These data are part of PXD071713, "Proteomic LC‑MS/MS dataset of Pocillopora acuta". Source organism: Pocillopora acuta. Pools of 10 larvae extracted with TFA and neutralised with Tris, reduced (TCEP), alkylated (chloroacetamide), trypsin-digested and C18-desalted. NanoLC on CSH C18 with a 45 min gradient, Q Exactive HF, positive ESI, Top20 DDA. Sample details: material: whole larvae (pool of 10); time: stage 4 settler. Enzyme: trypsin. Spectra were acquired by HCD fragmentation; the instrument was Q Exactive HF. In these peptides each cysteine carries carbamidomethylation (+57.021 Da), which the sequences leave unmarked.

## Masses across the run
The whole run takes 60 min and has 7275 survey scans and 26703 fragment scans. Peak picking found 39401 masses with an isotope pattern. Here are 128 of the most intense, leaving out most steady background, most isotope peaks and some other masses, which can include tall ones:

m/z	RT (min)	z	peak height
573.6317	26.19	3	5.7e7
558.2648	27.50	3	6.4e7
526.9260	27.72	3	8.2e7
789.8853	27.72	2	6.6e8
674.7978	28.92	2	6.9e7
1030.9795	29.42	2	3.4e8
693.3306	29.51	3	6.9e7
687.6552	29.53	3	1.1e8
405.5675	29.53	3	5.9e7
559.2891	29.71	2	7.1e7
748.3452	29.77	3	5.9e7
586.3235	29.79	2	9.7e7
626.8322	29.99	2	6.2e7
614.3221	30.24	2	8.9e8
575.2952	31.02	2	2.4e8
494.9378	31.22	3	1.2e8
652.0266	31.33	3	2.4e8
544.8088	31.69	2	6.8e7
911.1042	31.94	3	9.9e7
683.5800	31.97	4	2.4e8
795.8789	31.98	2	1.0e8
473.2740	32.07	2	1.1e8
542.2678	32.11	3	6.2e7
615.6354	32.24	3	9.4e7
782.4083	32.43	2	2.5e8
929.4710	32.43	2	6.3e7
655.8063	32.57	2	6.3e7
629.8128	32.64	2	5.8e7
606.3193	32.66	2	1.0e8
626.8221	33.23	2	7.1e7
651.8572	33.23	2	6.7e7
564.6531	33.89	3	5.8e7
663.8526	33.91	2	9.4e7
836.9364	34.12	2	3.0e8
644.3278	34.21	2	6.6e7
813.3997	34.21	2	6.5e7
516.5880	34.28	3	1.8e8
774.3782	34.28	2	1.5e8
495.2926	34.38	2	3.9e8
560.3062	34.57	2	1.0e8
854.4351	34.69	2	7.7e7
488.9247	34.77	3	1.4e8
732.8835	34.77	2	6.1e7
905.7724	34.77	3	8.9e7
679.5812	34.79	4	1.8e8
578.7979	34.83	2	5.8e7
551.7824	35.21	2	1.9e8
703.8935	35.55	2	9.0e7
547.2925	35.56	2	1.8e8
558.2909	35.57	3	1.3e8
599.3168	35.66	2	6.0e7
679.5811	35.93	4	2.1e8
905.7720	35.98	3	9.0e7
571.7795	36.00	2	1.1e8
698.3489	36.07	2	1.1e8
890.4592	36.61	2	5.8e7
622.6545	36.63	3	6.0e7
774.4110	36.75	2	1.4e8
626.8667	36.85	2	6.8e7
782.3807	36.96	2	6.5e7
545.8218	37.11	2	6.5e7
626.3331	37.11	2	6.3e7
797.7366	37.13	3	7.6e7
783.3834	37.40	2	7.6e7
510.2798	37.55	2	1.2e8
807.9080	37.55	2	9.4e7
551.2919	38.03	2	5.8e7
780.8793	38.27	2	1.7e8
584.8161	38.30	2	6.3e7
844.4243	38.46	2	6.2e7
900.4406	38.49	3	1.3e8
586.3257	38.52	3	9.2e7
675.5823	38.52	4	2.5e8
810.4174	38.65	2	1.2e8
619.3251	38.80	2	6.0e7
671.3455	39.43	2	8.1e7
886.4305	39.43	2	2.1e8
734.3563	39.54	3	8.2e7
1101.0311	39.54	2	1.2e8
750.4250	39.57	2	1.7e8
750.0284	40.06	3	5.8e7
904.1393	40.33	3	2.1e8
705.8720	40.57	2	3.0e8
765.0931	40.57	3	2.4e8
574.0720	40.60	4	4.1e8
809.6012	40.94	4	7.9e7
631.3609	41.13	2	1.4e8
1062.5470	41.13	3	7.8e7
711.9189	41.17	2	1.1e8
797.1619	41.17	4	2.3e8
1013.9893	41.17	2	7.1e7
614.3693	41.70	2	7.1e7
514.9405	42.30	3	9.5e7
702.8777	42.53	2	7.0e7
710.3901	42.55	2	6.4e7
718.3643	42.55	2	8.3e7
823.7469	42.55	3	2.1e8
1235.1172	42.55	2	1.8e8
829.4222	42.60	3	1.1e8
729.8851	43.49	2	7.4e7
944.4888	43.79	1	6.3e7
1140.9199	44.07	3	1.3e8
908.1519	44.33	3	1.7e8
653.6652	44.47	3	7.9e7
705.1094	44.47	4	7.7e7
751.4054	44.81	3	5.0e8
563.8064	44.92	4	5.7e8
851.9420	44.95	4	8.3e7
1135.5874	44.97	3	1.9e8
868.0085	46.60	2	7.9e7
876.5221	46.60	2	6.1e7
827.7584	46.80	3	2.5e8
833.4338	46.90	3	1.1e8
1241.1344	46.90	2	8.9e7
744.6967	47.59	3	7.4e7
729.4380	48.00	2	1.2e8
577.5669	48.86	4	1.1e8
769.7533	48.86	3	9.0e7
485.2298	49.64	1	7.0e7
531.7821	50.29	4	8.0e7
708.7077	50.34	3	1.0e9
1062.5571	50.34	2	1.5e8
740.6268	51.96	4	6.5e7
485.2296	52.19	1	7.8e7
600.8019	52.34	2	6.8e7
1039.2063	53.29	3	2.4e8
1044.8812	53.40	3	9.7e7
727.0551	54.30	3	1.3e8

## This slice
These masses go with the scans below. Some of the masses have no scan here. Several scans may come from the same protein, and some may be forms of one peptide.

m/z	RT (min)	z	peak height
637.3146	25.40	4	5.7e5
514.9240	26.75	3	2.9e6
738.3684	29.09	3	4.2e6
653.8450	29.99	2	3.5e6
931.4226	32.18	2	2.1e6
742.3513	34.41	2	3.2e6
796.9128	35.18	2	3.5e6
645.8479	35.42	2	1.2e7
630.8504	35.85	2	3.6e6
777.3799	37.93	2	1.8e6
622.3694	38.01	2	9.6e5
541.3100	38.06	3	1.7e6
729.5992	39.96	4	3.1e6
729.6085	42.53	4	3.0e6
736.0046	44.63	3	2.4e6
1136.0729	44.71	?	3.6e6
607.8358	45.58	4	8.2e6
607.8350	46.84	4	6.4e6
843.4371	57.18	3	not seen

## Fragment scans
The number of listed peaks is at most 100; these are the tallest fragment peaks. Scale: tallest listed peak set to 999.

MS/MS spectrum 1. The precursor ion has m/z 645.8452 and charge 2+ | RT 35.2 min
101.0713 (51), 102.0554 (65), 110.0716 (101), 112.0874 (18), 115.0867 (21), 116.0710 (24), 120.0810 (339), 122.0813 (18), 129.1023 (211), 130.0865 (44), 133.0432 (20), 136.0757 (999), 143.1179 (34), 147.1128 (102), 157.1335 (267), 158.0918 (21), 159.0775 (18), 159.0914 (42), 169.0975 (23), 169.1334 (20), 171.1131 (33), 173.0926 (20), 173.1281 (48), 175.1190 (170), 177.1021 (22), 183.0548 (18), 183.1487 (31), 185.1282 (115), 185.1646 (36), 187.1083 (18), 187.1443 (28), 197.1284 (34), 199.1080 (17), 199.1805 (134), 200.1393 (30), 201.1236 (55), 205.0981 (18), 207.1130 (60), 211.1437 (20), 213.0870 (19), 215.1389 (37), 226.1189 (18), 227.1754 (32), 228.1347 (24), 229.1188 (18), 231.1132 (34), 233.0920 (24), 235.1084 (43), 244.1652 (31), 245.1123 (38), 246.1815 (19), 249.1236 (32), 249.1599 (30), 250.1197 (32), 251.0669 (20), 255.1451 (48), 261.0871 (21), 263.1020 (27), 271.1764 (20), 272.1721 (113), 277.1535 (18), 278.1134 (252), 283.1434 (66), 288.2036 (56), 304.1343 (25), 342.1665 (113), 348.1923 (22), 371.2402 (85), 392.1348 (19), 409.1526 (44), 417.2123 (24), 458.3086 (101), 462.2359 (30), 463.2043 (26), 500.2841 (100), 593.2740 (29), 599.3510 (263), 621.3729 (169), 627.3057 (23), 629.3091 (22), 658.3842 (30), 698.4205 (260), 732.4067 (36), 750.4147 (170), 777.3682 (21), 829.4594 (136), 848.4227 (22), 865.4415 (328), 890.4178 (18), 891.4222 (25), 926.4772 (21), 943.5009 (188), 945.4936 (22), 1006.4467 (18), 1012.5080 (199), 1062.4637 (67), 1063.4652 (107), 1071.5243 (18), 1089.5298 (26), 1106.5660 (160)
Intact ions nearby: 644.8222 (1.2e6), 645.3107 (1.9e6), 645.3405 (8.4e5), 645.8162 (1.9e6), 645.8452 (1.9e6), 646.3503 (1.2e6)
Peptide call: AIYNMVVEVPR (0.99)
Protein: Inorganic pyrophosphatase (PMEA_00019791, A0AAU9X9Q0, Pocillopora meandrina)
Peak labels: 102.0554 (imm(E)), 112.0874 (imm(R-NH3)), 136.0757 (imm(Y)), 157.1335 (a2), 158.0918 (y1-NH3), 169.1334 (internal VP-CO), 175.1190 (y1), 185.1282 (b2), 197.1284 (internal VP), 201.1236 (internal VE-CO), 229.1188 (internal VE), 249.1599 (internal IY-CO), 255.1451 (y2-NH3), 272.1721 (y2), 277.1535 (internal IY), 348.1923 (b3), 371.2402 (y3), 409.1526 (internal YNM), 462.2359 (b4), 500.2841 (y4), 593.2740 (b5), 599.3510 (y5), 698.4205 (y6), 829.4594 (y7), 926.4772 (y8-NH3), 943.5009 (y8), 1089.5298 (y9-NH3), 1106.5660 (y9)
Further peaks fit a co-eluting peptide: GGYFDEYGIIR (2+, m/z 645.31): 278.1134 (b3), 288.2036 (y2), 458.3086 (y4), 621.3729 (y5), 750.4147 (y6), 865.4415 (y7), 1012.5080 (y8)

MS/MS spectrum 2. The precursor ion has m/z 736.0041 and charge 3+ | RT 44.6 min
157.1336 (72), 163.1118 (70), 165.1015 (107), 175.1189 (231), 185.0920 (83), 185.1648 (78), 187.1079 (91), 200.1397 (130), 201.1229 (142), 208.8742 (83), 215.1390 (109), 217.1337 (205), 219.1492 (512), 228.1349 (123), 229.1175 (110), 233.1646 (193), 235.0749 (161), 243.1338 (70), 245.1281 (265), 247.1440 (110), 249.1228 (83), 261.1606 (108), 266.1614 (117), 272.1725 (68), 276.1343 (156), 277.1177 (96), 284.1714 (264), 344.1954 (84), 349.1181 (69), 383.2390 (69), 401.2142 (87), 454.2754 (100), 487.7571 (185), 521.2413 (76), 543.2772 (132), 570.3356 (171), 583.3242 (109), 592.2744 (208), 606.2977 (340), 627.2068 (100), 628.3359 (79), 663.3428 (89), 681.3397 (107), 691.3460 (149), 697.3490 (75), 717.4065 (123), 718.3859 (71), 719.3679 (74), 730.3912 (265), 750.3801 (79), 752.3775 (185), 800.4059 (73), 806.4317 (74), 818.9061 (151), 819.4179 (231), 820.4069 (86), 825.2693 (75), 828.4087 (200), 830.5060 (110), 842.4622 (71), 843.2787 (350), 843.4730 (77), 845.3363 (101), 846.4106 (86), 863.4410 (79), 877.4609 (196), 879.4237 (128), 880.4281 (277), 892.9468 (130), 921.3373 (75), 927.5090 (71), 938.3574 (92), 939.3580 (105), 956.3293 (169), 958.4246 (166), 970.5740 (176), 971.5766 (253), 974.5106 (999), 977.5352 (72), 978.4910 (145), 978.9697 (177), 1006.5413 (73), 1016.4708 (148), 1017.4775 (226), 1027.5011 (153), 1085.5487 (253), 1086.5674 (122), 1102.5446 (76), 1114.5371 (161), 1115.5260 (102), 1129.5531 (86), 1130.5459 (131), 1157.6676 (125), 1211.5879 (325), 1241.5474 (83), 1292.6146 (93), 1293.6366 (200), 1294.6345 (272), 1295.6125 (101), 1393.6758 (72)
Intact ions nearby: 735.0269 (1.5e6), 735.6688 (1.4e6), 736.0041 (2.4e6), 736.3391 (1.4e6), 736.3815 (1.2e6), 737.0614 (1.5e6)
Peptide call: M(ox)SNYDTDLFQPFFEAVHK as its M+1 isotope (0.99)
Protein: Alanine--tRNA ligase (PMEA_00028990, A0AAU9W3E5, Pocillopora meandrina)
Peak labels: 235.0749 (b2), 266.1614 (y2-H2O), 284.1714 (y2), 349.1181 (b3), 383.2390 (y3), 454.2754 (y4), 487.7571 (y8++), 521.2413 (internal PFFE), 543.2772 (y9-NH3++), 583.3242 (y5), 592.2744 (internal PFFEA), 627.2068 (b5), 691.3460 (internal PFFEAV), 730.3912 (y6), 825.2693 (b7-H2O), 843.2787 (b7), 877.4609 (y7), 938.3574 (b8-H2O), 939.3580 (b8-H2O iso1), 974.5106 (y8), 1085.5487 (y9-NH3)

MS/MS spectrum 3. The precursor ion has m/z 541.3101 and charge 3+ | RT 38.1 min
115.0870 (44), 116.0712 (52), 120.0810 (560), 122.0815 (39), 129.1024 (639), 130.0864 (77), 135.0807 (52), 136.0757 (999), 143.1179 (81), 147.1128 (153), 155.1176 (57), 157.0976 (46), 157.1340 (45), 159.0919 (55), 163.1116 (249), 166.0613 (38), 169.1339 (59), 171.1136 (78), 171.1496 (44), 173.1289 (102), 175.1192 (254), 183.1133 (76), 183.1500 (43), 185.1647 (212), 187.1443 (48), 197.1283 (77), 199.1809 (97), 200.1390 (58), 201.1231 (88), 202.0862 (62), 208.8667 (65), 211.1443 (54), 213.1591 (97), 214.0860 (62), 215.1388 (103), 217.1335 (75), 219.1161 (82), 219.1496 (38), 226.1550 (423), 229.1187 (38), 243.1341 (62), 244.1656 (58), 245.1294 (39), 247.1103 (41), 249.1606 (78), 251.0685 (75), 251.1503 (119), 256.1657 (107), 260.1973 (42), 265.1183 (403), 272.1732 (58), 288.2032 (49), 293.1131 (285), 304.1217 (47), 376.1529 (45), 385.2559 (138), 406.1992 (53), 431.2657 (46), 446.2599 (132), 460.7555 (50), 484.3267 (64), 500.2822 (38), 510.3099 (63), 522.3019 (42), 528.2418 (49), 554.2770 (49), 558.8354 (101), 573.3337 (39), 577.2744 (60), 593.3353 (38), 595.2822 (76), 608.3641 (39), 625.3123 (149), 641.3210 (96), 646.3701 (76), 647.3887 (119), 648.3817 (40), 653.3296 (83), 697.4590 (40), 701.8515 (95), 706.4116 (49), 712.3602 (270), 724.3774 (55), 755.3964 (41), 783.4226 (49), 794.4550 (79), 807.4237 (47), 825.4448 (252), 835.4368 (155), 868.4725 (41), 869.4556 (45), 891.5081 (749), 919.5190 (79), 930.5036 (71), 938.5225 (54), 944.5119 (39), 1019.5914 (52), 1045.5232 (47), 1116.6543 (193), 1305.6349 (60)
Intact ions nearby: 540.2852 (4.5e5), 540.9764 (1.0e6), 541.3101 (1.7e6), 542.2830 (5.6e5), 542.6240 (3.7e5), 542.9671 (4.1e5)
Peptide call: YEIVPKPFYVPLR as its M+1 isotope (0.99)
Protein: EGF-like domain-containing protein (pdam_00007741, A0A3M6UZT6, Pocillopora damicornis)
Peak labels: 120.0810 (imm(F)), 136.0757 (imm(Y)), 175.1192 (y1), 265.1183 (a2), 288.2032 (y2), 293.1131 (b2), 385.2559 (y3), 406.1992 (b3), 446.2599 (y7++), 484.3267 (y4), 510.3099 (y8++), 558.8354 (y9++), 608.3641 (y10++), 647.3887 (y5), 794.4550 (y6), 891.5081 (y7), 1019.5914 (y8), 1116.6543 (y9)

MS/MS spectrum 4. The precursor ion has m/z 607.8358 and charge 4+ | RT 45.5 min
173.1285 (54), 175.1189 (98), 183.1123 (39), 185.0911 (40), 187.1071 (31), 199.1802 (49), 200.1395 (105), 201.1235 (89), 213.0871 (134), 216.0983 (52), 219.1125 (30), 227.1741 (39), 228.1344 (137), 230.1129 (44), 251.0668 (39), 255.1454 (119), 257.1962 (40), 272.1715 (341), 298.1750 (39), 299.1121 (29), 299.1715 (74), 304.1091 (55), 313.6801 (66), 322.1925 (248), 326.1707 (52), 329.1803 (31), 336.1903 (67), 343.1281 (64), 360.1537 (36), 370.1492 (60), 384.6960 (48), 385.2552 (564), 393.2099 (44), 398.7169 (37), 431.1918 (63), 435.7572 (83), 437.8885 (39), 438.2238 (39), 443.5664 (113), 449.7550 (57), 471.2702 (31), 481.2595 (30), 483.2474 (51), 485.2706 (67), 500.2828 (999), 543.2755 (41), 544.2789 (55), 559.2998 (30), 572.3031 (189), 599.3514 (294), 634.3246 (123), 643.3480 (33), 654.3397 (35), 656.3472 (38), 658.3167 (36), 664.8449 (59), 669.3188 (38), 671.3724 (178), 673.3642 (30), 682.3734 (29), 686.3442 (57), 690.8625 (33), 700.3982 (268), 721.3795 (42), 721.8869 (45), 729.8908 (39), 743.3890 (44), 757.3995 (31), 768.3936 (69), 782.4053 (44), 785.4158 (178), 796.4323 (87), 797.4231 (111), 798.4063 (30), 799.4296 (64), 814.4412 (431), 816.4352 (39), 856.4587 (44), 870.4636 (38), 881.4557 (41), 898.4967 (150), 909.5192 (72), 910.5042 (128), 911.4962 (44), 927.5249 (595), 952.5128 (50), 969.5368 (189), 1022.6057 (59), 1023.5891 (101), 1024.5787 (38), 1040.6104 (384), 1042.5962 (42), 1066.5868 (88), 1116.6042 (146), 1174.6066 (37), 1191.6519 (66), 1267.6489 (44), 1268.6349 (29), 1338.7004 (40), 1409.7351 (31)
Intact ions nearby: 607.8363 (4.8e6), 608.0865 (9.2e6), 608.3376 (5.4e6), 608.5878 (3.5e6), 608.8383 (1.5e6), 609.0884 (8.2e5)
Peptide call: not identified

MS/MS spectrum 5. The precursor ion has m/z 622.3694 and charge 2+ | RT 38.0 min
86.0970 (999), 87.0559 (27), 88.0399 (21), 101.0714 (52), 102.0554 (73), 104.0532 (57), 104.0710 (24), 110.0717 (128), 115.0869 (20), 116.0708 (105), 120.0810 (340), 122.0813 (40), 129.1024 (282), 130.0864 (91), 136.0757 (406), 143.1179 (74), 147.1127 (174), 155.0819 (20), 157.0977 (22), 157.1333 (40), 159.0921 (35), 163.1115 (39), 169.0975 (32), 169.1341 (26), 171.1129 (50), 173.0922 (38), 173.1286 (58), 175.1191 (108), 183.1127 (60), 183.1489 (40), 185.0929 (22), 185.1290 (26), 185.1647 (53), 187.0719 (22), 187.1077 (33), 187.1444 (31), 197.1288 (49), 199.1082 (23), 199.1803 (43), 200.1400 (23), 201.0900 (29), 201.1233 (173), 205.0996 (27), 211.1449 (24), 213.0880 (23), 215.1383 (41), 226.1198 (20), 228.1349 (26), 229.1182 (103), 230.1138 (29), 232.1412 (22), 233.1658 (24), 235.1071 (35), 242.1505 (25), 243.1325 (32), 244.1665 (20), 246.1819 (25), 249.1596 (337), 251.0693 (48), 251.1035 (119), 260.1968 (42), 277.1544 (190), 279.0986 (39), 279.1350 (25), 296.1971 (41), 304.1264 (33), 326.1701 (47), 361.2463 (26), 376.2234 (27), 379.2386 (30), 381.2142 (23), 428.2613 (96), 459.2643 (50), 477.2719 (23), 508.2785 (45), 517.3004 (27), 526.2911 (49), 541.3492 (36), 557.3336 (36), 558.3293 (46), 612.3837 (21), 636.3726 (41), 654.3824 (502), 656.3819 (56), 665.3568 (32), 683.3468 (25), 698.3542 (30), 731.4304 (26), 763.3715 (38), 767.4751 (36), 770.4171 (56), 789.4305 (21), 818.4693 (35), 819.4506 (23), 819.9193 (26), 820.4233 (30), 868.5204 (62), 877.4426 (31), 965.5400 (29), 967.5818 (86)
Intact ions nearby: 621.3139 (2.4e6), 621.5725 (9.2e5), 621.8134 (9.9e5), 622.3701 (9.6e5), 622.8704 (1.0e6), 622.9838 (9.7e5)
Peptide call: YIVTIPPLAEK (0.99)
Protein: Luciferin 4-monooxygenase (pdam_00002888, A0A3M6U8R7, Pocillopora damicornis)
Peak labels: 86.0970 (imm(L/I)), 102.0554 (imm(E)), 129.1024 (y1-H2O), 130.0864 (y1-NH3), 136.0757 (imm(Y)), 147.1127 (y1), 157.1333 (internal LA-CO), 173.1286 (internal VT-CO), 183.1127 (internal VT-H2O), 183.1489 (internal IP-CO), 185.1290 (internal LA), 187.1444 (internal TI-CO), 197.1288 (internal TI-H2O), 201.1233 (internal VT), 211.1449 (internal IP), 215.1383 (internal TI), 249.1596 (a2), 277.1544 (b2), 376.2234 (b3), 459.2643 (b4-H2O), 477.2719 (b4), 508.2785 (internal PPLAE), 557.3336 (y5), 636.3726 (y6-H2O), 654.3824 (y6), 767.4751 (y7), 868.5204 (y8), 967.5818 (y9)

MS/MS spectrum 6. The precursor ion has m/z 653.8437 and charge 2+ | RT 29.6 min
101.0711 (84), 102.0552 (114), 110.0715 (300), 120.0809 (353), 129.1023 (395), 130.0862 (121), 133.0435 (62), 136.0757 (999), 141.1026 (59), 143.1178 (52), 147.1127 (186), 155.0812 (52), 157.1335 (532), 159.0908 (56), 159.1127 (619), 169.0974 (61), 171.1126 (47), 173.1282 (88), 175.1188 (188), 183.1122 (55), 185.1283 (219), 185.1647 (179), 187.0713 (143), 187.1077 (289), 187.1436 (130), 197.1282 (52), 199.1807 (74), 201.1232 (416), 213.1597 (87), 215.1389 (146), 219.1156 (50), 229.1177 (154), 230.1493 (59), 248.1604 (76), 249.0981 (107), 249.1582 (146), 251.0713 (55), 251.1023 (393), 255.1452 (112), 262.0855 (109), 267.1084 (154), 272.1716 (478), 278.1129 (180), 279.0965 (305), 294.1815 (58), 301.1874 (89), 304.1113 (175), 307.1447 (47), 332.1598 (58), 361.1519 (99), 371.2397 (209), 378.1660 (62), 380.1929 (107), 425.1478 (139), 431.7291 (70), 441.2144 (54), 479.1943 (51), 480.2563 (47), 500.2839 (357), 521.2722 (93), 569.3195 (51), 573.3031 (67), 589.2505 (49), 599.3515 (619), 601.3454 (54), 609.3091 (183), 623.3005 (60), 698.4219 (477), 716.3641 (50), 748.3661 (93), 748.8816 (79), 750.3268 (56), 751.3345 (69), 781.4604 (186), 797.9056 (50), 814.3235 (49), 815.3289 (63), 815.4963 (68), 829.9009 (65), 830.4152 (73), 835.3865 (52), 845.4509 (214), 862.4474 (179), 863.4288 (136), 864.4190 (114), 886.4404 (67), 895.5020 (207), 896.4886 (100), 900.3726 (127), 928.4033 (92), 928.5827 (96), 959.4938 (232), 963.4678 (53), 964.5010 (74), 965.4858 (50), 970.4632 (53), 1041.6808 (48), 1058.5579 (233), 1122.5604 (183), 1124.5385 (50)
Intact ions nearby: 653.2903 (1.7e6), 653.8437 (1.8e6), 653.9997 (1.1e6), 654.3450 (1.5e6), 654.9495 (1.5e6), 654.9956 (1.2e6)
Against scan 1, the neutral mass is about 16.00 Da heavier. Recurring here: scan 1's b2, y1, y2, y3, y4, y5 and y6. Moved by the same mass: that scan's y7 to 845.4509, y8 to 959.4938, y9 to 1122.5604.
Peptide call: AIYNM(ox)VVEVPR (0.99)
Protein: Inorganic pyrophosphatase (PMEA_00019791, A0AAU9X9Q0, Pocillopora meandrina)
Peak labels: 102.0552 (imm(E)), 136.0757 (imm(Y)), 157.1335 (a2), 175.1188 (y1), 185.1283 (b2), 255.1452 (y2-NH3), 272.1716 (y2), 361.1519 (internal NM(ox)V), 371.2397 (y3), 425.1478 (internal YNM(ox)), 480.2563 (y8++), 500.2839 (y4), 599.3515 (y5), 698.4219 (y6), 781.4604 (y7-CH4SO), 845.4509 (y7), 895.5020 (y8-CH4SO), 959.4938 (y8), 1058.5579 (y9-CH4SO), 1122.5604 (y9)

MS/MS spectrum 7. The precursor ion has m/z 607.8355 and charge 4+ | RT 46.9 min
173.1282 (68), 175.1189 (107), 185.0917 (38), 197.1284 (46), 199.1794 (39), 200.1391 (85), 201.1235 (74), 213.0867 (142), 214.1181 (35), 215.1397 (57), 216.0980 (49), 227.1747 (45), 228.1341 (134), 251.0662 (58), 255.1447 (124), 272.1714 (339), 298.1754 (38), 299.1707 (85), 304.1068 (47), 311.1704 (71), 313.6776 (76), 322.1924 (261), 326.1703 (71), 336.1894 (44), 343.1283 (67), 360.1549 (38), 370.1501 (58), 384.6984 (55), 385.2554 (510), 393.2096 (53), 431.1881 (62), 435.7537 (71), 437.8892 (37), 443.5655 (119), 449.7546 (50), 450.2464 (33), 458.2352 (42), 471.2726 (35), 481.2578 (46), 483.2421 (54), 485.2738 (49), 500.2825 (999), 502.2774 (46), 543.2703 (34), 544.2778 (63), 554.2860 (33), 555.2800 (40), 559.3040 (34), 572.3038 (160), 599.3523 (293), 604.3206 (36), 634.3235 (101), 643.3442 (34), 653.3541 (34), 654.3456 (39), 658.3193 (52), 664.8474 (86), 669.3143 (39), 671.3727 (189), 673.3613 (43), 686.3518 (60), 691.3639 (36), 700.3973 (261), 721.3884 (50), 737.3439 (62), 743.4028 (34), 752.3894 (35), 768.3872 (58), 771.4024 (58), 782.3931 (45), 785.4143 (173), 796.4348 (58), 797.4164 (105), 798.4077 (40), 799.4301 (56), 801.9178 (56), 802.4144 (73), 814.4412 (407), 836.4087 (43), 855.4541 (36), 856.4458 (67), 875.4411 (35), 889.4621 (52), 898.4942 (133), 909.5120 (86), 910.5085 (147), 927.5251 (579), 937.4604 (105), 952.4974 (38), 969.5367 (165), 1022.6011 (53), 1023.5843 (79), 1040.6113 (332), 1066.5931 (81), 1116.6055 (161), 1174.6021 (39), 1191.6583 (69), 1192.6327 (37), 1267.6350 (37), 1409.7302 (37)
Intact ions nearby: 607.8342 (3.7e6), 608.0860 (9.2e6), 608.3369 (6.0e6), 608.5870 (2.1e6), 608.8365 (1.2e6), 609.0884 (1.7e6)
Peptide call: unidentified

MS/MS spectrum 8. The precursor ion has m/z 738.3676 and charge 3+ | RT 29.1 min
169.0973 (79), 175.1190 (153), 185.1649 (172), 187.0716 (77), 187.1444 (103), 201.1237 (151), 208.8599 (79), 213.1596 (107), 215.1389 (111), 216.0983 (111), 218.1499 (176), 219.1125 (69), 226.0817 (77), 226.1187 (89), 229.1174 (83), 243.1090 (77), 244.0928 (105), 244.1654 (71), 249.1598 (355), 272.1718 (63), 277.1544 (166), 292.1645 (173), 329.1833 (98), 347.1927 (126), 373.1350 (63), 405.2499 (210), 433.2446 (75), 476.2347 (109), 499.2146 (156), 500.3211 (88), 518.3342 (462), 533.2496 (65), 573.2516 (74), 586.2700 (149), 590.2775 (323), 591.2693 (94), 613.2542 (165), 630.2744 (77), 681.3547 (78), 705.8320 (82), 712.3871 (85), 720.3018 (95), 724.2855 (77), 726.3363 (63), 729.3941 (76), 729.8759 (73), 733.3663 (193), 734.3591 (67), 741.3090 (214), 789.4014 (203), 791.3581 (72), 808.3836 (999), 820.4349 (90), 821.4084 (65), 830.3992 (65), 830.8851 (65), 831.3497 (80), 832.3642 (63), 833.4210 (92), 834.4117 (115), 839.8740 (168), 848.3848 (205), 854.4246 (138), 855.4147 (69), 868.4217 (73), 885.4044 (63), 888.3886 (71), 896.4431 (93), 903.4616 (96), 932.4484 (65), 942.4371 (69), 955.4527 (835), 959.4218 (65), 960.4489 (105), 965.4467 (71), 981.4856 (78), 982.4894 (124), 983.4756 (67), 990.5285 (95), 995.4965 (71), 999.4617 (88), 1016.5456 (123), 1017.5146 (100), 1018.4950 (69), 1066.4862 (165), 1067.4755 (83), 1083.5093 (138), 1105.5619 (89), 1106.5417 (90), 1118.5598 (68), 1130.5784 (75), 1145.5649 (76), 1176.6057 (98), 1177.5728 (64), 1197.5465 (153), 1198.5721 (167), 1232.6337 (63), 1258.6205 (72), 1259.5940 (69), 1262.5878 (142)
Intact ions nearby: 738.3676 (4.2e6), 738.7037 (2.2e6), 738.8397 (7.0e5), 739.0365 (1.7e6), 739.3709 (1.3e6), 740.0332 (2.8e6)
Peptide call: IYKIPAGSGENQFAFNEEAK (0.99)
Protein: Inorganic pyrophosphatase (PMEA_00019791, A0AAU9X9Q0, Pocillopora meandrina)
Peak labels: 169.0973 (internal PA), 187.0716 (internal GE), 201.1237 (y2-NH3), 216.0983 (internal AGS), 218.1499 (y2), 219.1125 (internal FA), 226.0817 (internal EN-H2O), 226.1187 (internal PAG), 243.1090 (internal NQ), 244.0928 (internal EN), 249.1598 (a2), 277.1544 (b2), 292.1645 (internal YK), 329.1833 (y3-H2O), 347.1927 (y3), 373.1350 (internal NEE), 405.2499 (b3), 476.2347 (y4), 499.2146 (internal PAGSGE), 500.3211 (b4-H2O), 518.3342 (b4), 533.2496 (y9-H2O++), 573.2516 (y5-NH3), 590.2775 (y5), 729.8759 (b14-H2O++), 791.3581 (y7-NH3), 808.3836 (y7), 839.8740 (y16-NH3++), 848.3848 (y16++), 955.4527 (y8), 1016.5456 (b10), 1066.4862 (y9-NH3), 1083.5093 (y9), 1130.5784 (b11), 1197.5465 (y10)

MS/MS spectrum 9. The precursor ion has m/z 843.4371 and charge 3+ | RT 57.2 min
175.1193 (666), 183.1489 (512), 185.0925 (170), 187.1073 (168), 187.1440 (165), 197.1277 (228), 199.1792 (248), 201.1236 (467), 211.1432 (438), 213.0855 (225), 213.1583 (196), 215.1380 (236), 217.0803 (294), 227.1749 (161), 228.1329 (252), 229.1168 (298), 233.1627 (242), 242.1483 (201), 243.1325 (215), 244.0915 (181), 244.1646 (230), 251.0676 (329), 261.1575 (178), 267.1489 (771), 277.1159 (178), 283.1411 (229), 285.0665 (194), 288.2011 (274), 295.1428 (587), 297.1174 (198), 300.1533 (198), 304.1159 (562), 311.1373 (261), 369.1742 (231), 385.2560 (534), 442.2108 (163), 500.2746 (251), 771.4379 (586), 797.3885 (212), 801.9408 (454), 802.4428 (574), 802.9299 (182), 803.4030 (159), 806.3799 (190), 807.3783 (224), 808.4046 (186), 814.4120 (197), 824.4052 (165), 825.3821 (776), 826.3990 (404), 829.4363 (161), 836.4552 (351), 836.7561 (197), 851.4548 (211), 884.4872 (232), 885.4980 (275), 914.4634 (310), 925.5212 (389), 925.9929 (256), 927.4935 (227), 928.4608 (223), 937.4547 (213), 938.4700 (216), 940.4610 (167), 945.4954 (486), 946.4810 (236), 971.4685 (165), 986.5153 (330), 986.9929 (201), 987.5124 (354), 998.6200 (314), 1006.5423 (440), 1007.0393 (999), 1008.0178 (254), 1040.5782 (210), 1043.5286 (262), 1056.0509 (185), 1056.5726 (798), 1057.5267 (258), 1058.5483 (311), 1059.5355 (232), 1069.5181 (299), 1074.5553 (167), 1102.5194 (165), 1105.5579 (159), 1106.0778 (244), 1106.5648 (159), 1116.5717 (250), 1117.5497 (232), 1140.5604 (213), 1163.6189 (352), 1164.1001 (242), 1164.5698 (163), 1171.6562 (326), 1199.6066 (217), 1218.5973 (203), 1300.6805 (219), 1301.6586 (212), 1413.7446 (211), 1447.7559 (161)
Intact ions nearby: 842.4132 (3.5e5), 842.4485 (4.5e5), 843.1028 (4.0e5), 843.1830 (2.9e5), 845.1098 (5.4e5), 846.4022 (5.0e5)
Peptide call: FFFLSN(deam)DELLEILSETKDPLR as its M+1 isotope (0.70); alternatively FFFLSNDELLEILSETKDPLR as its M+2 isotope (0.15)
Protein: Dynein axonemal heavy chain 7 (pdam_00005425, A0A3M6U3P2, Pocillopora damicornis)
Peak labels for the first candidate: 175.1193 (y1), 267.1489 (a2), 288.2011 (y2), 295.1428 (b2), 385.2560 (y3), 442.2108 (b3), 500.2746 (y4), 927.4935 (y8-H2O), 928.4608 (y8-NH3), 945.4954 (y8), 986.9929 (y17++), 1040.5782 (y9-H2O), 1043.5286 (y18++), 1171.6562 (y10), 1300.6805 (y11)

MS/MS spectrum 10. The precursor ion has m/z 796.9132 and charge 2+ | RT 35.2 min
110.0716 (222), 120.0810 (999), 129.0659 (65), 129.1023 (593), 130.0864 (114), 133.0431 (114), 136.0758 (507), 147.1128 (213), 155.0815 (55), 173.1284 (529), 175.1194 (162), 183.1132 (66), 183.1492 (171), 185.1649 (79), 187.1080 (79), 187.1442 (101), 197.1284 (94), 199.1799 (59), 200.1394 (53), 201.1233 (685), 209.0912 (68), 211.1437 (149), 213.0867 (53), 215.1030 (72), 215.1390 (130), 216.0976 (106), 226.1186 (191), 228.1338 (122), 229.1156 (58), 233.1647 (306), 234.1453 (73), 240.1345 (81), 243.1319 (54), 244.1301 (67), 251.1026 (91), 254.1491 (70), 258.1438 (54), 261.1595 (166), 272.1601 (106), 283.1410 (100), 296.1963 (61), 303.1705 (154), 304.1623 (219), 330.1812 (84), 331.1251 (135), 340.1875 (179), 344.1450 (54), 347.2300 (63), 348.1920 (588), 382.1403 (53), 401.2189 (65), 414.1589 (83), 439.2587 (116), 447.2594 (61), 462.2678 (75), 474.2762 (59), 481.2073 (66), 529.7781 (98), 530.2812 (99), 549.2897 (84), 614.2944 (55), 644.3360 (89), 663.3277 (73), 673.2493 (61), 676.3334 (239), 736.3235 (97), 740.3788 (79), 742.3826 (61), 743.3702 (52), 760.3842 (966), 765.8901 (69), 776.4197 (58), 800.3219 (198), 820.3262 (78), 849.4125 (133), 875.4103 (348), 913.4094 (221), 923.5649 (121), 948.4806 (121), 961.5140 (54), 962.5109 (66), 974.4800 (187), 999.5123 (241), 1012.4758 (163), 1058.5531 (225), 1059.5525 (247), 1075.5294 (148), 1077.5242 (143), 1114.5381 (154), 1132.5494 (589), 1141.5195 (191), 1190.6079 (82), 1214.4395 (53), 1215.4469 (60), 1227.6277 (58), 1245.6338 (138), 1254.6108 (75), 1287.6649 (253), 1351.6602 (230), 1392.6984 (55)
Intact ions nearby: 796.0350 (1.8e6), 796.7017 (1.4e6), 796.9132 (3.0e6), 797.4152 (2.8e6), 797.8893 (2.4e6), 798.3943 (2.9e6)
Peptide call: SIFLGTVDPNSDLSK (0.99)
Protein: Alanine--tRNA ligase (PMEA_00028990, A0AAU9W3E5, Pocillopora meandrina)
Peak labels: 120.0810 (imm(F)), 129.1023 (y1-H2O), 130.0864 (y1-NH3), 147.1128 (y1), 173.1284 (a2), 183.1132 (b2-H2O), 201.1233 (b2), 234.1453 (y2), 240.1345 (internal GTV-H2O), 254.1491 (internal LGT-H2O), 258.1438 (internal GTV), 272.1601 (internal LGT), 330.1812 (b3-H2O), 347.2300 (y3), 348.1920 (b3), 414.1589 (internal DPNS), 549.2897 (y5), 663.3277 (y6), 760.3842 (y7), 875.4103 (y8), 974.4800 (y9), 1075.5294 (y10), 1114.5381 (b11-NH3), 1132.5494 (y11), 1227.6277 (y12-H2O), 1245.6338 (y12), 1392.6984 (y13)

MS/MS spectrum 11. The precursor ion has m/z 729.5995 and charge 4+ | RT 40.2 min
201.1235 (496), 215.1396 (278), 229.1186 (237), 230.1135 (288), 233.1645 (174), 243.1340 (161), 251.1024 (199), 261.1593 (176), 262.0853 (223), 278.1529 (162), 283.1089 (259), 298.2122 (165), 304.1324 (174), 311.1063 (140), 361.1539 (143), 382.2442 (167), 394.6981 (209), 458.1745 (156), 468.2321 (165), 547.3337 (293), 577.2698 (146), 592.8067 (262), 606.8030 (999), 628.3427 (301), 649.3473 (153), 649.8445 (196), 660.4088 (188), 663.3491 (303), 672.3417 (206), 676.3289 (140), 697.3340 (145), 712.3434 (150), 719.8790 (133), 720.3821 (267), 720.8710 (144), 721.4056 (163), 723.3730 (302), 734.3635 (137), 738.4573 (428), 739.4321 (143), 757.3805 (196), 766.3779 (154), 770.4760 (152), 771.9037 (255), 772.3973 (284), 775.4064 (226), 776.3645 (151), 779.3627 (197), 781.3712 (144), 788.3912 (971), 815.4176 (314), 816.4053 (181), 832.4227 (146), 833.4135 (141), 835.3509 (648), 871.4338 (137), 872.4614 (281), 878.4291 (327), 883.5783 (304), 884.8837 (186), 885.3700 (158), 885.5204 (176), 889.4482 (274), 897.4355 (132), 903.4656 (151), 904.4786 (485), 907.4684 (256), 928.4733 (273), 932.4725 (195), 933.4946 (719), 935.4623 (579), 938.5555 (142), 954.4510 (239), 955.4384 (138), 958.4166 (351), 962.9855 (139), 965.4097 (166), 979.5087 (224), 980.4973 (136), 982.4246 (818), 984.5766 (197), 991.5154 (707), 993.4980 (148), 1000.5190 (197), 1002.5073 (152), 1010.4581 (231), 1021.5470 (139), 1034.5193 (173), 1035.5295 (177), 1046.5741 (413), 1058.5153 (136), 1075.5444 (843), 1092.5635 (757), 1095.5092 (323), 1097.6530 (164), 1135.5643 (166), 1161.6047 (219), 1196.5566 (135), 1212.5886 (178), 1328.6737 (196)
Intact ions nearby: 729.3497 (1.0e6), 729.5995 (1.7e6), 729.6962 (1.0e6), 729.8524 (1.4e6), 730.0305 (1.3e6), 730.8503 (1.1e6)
Peptide call: M(ox)YFQDQSGQAISPFHDIPLFADKDK as its M+1 isotope (0.85)
Protein: Inorganic pyrophosphatase (PMEA_00019791, A0AAU9X9Q0, Pocillopora meandrina)
Peak labels: 283.1089 (a2), 311.1063 (b2), 458.1745 (b3), 649.8445 (y11++), 723.3730 (y6), 771.9037 (y13++), 815.4176 (y14++), 907.4684 (y16++), 933.4946 (y8), 962.9855 (y17-NH3++), 982.4246 (b17-H2O++), 991.5154 (y18-NH3++), 1034.5193 (y19-H2O++), 1046.5741 (y9), 1161.6047 (y10), 1196.5566 (b21-H2O++)

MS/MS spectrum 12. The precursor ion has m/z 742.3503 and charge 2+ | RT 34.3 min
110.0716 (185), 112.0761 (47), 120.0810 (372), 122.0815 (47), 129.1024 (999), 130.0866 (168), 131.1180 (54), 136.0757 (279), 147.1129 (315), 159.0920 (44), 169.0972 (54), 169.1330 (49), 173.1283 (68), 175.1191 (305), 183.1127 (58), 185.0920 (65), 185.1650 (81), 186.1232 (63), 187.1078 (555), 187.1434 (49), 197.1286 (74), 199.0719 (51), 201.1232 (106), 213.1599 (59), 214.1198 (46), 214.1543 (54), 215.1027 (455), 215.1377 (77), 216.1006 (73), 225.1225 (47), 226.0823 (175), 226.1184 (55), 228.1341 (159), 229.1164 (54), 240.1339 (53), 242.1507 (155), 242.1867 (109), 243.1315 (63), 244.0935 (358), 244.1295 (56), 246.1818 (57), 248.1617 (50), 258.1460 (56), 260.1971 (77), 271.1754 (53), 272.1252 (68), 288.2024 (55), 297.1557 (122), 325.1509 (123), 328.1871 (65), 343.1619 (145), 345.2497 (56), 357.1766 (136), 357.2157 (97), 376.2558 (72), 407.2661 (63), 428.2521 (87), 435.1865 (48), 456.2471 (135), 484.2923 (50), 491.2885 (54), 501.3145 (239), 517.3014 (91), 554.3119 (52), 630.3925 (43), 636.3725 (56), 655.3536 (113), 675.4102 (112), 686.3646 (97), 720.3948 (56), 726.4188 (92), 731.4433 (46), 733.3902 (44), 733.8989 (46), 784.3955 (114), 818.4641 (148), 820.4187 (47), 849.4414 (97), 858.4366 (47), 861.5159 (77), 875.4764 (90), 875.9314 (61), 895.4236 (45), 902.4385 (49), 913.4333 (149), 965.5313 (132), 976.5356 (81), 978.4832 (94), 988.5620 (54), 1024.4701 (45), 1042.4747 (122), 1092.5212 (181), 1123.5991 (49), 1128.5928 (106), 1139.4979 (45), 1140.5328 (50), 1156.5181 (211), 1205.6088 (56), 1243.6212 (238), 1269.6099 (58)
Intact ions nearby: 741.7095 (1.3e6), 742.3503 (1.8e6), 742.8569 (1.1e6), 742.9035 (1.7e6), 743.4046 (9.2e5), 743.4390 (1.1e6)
Peptide call: DVINEEETM(ox)FLK (0.99)
Protein: Alanine--tRNA ligase (PMEA_00028990, A0AAU9W3E5, Pocillopora meandrina)
Peak labels: 120.0810 (imm(F)), 129.1024 (y1-H2O), 130.0866 (y1-NH3), 147.1129 (y1), 187.1078 (a2), 215.1027 (b2), 260.1971 (y2), 328.1871 (b3), 357.1766 (internal INE), 407.2661 (y3), 456.2471 (internal VINE), 655.3536 (y5), 720.3948 (y6-CH4SO), 784.3955 (y6), 849.4414 (y7-CH4SO), 895.4236 (y7-H2O), 913.4333 (y7), 978.4832 (y8-CH4SO), 1024.4701 (y8-H2O), 1042.4747 (y8), 1092.5212 (y9-CH4SO), 1139.4979 (y9-NH3), 1156.5181 (y9), 1205.6088 (y10-CH4SO), 1269.6099 (y10)
Further peaks fit a co-eluting peptide: LKDYFSTIGDVVK (2+, m/z 742.91): 242.1867 (b2), 246.1818 (y2), 345.2497 (y3), 357.2157 (b3), 517.3014 (y5), 818.4641 (y8), 965.5313 (y9), 1128.5928 (y10), 1243.6212 (y11)

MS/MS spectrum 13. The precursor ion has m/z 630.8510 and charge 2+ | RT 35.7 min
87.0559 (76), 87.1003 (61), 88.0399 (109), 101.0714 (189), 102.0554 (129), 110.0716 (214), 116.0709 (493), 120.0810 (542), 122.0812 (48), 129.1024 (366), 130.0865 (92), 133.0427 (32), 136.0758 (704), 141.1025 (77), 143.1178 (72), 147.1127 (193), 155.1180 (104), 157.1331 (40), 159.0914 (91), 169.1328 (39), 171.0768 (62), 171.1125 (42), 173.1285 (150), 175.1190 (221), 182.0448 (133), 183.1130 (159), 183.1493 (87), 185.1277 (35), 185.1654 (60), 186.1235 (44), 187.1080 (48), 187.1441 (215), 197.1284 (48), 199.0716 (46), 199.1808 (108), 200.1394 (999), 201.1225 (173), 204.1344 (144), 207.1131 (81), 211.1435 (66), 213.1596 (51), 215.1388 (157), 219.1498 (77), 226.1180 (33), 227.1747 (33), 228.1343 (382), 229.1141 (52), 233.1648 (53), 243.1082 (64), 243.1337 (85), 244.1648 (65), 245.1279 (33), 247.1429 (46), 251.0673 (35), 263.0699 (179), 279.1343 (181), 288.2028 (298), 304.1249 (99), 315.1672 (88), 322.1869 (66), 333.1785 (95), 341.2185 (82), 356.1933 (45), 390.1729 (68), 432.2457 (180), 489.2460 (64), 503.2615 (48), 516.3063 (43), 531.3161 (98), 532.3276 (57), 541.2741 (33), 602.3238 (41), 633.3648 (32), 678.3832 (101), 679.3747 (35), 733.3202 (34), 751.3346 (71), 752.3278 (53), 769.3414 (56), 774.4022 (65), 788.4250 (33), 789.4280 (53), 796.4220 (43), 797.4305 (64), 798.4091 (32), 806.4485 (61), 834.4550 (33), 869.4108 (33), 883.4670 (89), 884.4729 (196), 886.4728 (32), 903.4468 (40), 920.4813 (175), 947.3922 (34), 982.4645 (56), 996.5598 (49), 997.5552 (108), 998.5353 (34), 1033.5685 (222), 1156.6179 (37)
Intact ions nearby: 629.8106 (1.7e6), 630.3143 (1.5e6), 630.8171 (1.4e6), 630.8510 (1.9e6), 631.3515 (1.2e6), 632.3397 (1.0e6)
Peptide call: NILNQFVVEGK (0.99)
Protein: Translocon-associated protein subunit beta (pdam_00000167, A0A3M6UWP4, Pocillopora damicornis)
Peak labels: 87.0559 (a1), 101.0714 (imm(Q)), 102.0554 (imm(E)), 120.0810 (imm(F)), 129.1024 (y1-H2O), 130.0865 (y1-NH3), 147.1127 (y1), 186.1235 (y2-H2O), 187.1080 (y2-NH3), 200.1394 (a2), 204.1344 (y2), 228.1343 (b2), 315.1672 (y3-H2O), 333.1785 (y3), 341.2185 (b3), 356.1933 (internal LNQ), 432.2457 (y4), 489.2460 (internal NQFV), 503.2615 (internal LNQF), 531.3161 (y5), 678.3832 (y6), 788.4250 (y7-H2O), 806.4485 (y7), 920.4813 (y8), 1033.5685 (y9)

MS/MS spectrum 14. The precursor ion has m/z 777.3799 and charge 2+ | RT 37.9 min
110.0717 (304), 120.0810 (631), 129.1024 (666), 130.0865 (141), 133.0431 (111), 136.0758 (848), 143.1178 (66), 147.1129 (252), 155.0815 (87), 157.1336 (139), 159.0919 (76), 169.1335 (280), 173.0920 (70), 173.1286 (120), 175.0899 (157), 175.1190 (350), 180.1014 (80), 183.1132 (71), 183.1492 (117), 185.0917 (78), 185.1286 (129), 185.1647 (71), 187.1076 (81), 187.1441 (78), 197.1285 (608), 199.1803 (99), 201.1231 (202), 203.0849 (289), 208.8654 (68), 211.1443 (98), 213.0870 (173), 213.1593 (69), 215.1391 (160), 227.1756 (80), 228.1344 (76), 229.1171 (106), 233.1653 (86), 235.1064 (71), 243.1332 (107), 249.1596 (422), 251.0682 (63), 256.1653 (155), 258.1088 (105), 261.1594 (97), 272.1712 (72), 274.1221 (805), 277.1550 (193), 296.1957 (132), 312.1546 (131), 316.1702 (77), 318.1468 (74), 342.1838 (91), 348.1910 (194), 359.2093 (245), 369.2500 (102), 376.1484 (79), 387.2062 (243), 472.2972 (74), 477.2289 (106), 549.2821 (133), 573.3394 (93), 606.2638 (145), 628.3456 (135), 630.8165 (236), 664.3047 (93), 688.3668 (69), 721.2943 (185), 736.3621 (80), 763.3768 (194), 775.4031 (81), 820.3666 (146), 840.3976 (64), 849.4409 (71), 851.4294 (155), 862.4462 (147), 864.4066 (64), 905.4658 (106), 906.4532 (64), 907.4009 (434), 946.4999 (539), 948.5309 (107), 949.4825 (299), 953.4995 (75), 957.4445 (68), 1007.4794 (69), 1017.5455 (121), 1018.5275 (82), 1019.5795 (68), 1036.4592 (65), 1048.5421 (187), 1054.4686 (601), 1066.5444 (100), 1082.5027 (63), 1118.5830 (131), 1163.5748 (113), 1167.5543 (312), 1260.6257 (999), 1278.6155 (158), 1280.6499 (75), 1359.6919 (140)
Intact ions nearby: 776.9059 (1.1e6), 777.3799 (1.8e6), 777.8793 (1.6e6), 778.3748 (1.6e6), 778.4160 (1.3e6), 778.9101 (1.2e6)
Peptide call: MAALLFSVDEENSK (0.99)
Protein: Alanine--tRNA ligase (PMEA_00028990, A0AAU9W3E5, Pocillopora meandrina)
Peak labels: 120.0810 (imm(F)), 129.1024 (y1-H2O), 130.0865 (y1-NH3), 147.1129 (y1), 175.0899 (a2), 203.0849 (b2), 256.1653 (internal AAL), 274.1221 (b3), 348.1910 (y3), 359.2093 (a4), 369.2500 (internal AALL), 387.2062 (b4), 477.2289 (y4), 721.2943 (y6), 820.3666 (y7), 907.4009 (y8), 1036.4592 (y9-H2O), 1054.4686 (y9), 1167.5543 (y10)

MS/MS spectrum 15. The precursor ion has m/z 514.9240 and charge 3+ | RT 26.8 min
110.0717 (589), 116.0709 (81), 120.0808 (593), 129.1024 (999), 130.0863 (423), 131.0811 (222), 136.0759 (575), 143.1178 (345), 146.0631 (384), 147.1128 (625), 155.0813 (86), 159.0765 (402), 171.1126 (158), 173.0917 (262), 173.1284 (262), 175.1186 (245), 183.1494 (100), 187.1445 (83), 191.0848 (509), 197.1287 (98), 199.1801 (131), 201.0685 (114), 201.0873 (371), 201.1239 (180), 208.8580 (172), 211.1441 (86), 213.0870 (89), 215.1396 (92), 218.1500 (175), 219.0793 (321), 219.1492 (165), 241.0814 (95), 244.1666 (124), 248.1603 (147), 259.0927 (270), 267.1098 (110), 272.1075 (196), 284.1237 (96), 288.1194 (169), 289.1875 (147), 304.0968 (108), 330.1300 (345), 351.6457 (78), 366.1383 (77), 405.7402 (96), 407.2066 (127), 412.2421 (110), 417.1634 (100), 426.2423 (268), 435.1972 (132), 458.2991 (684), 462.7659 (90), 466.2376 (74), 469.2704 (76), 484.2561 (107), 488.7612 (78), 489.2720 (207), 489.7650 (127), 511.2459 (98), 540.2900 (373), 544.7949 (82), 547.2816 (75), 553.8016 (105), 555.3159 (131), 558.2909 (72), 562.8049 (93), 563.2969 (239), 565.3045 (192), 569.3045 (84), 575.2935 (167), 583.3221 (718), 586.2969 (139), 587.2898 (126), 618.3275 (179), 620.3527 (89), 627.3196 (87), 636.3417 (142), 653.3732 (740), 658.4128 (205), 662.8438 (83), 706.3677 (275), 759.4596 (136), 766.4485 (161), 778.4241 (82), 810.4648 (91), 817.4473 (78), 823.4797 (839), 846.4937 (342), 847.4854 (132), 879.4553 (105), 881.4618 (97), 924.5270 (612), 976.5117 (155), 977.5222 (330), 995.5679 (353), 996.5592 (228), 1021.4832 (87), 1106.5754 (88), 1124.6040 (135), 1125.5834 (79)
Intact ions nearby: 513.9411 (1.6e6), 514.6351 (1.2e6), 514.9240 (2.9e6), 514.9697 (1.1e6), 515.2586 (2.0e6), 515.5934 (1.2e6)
Peptide call: MSAEEATGILNHAAK (0.99)
Protein: a variant or close relative of Inorganic pyrophosphatase (PMEA_00019791, A0AAU9X9Q0, Pocillopora meandrina)
Peak labels: 110.0717 (imm(H)), 129.1024 (y1-H2O), 130.0863 (y1-NH3), 147.1128 (y1), 191.0848 (a2), 201.0685 (b2-H2O), 201.1239 (y2-NH3), 218.1500 (y2), 219.0793 (b2), 272.1075 (b3-H2O), 288.1194 (internal SAE), 289.1875 (y3), 330.1300 (internal AEE), 412.2421 (y8++), 417.1634 (internal SAEE), 426.2423 (y4), 462.7659 (y9++), 489.2720 (y10-H2O++), 489.7650 (y10-NH3++), 540.2900 (y5), 553.8016 (y11-H2O++), 562.8049 (y11++), 618.3275 (y12-H2O++), 627.3196 (y12++), 636.3417 (y6-NH3), 653.3732 (y6), 662.8438 (y13++), 706.3677 (y14++), 766.4485 (y7), 823.4797 (y8), 924.5270 (y9), 995.5679 (y10), 1124.6040 (y11)

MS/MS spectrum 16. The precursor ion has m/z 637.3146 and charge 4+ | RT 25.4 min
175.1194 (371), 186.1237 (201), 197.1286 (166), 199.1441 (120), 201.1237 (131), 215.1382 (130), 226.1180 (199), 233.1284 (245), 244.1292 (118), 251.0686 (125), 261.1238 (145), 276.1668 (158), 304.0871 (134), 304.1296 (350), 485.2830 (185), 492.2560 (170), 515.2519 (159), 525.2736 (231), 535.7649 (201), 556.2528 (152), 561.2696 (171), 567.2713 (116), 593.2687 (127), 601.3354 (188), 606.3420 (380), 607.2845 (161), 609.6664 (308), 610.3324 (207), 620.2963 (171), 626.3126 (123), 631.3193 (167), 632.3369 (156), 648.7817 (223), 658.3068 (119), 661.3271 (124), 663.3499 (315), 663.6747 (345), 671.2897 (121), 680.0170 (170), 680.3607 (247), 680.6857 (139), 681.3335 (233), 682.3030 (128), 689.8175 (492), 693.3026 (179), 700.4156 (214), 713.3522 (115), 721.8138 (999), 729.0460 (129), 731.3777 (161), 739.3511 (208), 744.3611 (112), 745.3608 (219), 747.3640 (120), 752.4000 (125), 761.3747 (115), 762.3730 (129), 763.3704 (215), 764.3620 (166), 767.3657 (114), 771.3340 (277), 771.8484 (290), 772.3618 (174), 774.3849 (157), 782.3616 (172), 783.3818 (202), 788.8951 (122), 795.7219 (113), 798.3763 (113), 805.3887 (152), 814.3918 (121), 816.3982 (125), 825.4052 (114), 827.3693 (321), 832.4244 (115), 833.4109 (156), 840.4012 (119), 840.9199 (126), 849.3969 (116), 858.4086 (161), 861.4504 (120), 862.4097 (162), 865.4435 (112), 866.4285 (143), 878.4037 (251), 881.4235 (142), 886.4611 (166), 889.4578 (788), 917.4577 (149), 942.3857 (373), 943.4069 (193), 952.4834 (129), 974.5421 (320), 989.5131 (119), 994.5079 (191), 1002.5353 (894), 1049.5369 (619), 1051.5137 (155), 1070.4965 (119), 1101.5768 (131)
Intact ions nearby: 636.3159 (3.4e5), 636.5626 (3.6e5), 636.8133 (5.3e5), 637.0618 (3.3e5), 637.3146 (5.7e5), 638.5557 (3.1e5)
Peptide call: GTGVRPYTGLVGAEDKDGVDM(ox)AYR as its M+3 isotope (0.99)
Protein: Alanine--tRNA ligase (PMEA_00028990, A0AAU9W3E5, Pocillopora meandrina)
Peak labels: 175.1194 (y1), 492.2560 (y4-CH4SO), 556.2528 (y4), 593.2687 (y10++), 606.3420 (b13-H2O++), 607.2845 (y5-CH4SO), 648.7817 (y11-H2O++), 671.2897 (y5), 689.8175 (y13-CH4SO++), 693.3026 (y12++), 721.8138 (y13++), 731.3777 (b7), 739.3511 (y14-CH4SO++), 763.3704 (y7-CH4SO), 771.3340 (y14++), 795.7219 (y22+++), 827.3693 (y7), 832.4244 (b8), 878.4037 (y8-CH4SO), 889.4578 (b9), 942.3857 (y8), 974.5421 (a10), 994.5079 (b20++), 1002.5353 (b10), 1070.4965 (y9)

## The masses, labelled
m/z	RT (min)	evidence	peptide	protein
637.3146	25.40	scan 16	GTGVRPYTGLVGAEDKDGVDM(ox)AYR as its M+3 isotope	Alanine--tRNA ligase (A0AAU9W3E5)
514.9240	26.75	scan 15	MSAEEATGILNHAAK	a variant or close relative of Inorganic pyrophosphatase (A0AAU9X9Q0)
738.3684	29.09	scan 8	IYKIPAGSGENQFAFNEEAK	Inorganic pyrophosphatase (A0AAU9X9Q0)
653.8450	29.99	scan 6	AIYNM(ox)VVEVPR	Inorganic pyrophosphatase (A0AAU9X9Q0)
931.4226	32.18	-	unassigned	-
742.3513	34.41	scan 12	DVINEEETM(ox)FLK	Alanine--tRNA ligase (A0AAU9W3E5)
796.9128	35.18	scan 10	SIFLGTVDPNSDLSK	Alanine--tRNA ligase (A0AAU9W3E5)
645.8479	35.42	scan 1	AIYNMVVEVPR	Inorganic pyrophosphatase (A0AAU9X9Q0)
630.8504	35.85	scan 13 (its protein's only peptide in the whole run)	NILNQFVVEGK	Translocon-associated protein subunit beta (A0A3M6UWP4) (rests on one peptide)
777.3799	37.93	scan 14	MAALLFSVDEENSK	Alanine--tRNA ligase (A0AAU9W3E5)
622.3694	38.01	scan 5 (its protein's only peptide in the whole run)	YIVTIPPLAEK	Luciferin 4-monooxygenase (A0A3M6U8R7) (rests on one peptide)
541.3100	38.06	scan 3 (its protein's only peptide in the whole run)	YEIVPKPFYVPLR as its M+1 isotope	EGF-like domain-containing protein (A0A3M6UZT6) (rests on one peptide)
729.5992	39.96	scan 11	M(ox)YFQDQSGQAISPFHDIPLFADKDK as its M+1 isotope	Inorganic pyrophosphatase (A0AAU9X9Q0)
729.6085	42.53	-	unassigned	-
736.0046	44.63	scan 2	M(ox)SNYDTDLFQPFFEAVHK as its M+1 isotope	Alanine--tRNA ligase (A0AAU9W3E5)
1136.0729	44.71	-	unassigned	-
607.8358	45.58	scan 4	unassigned	-
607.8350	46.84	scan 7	unassigned	-
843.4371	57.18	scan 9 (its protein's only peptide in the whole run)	FFFLSN(deam)DELLEILSETKDPLR as its M+1 isotope (uncertain)	Dynein axonemal heavy chain 7 (A0A3M6U3P2) (rests on one peptide)

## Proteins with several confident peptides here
- Scans 1, 6, 8, 11 and 15: 4 peptides of Inorganic pyrophosphatase (PMEA_00019791, A0AAU9X9Q0, Pocillopora meandrina) or of its close relatives.
- Scans 2, 10, 12, 14 and 16: 5 peptides of Alanine--tRNA ligase (PMEA_00028990, A0AAU9W3E5, Pocillopora meandrina). These scans cover residues 86-100, 288-329, 406-417 and 937-950 of its 1015 residues.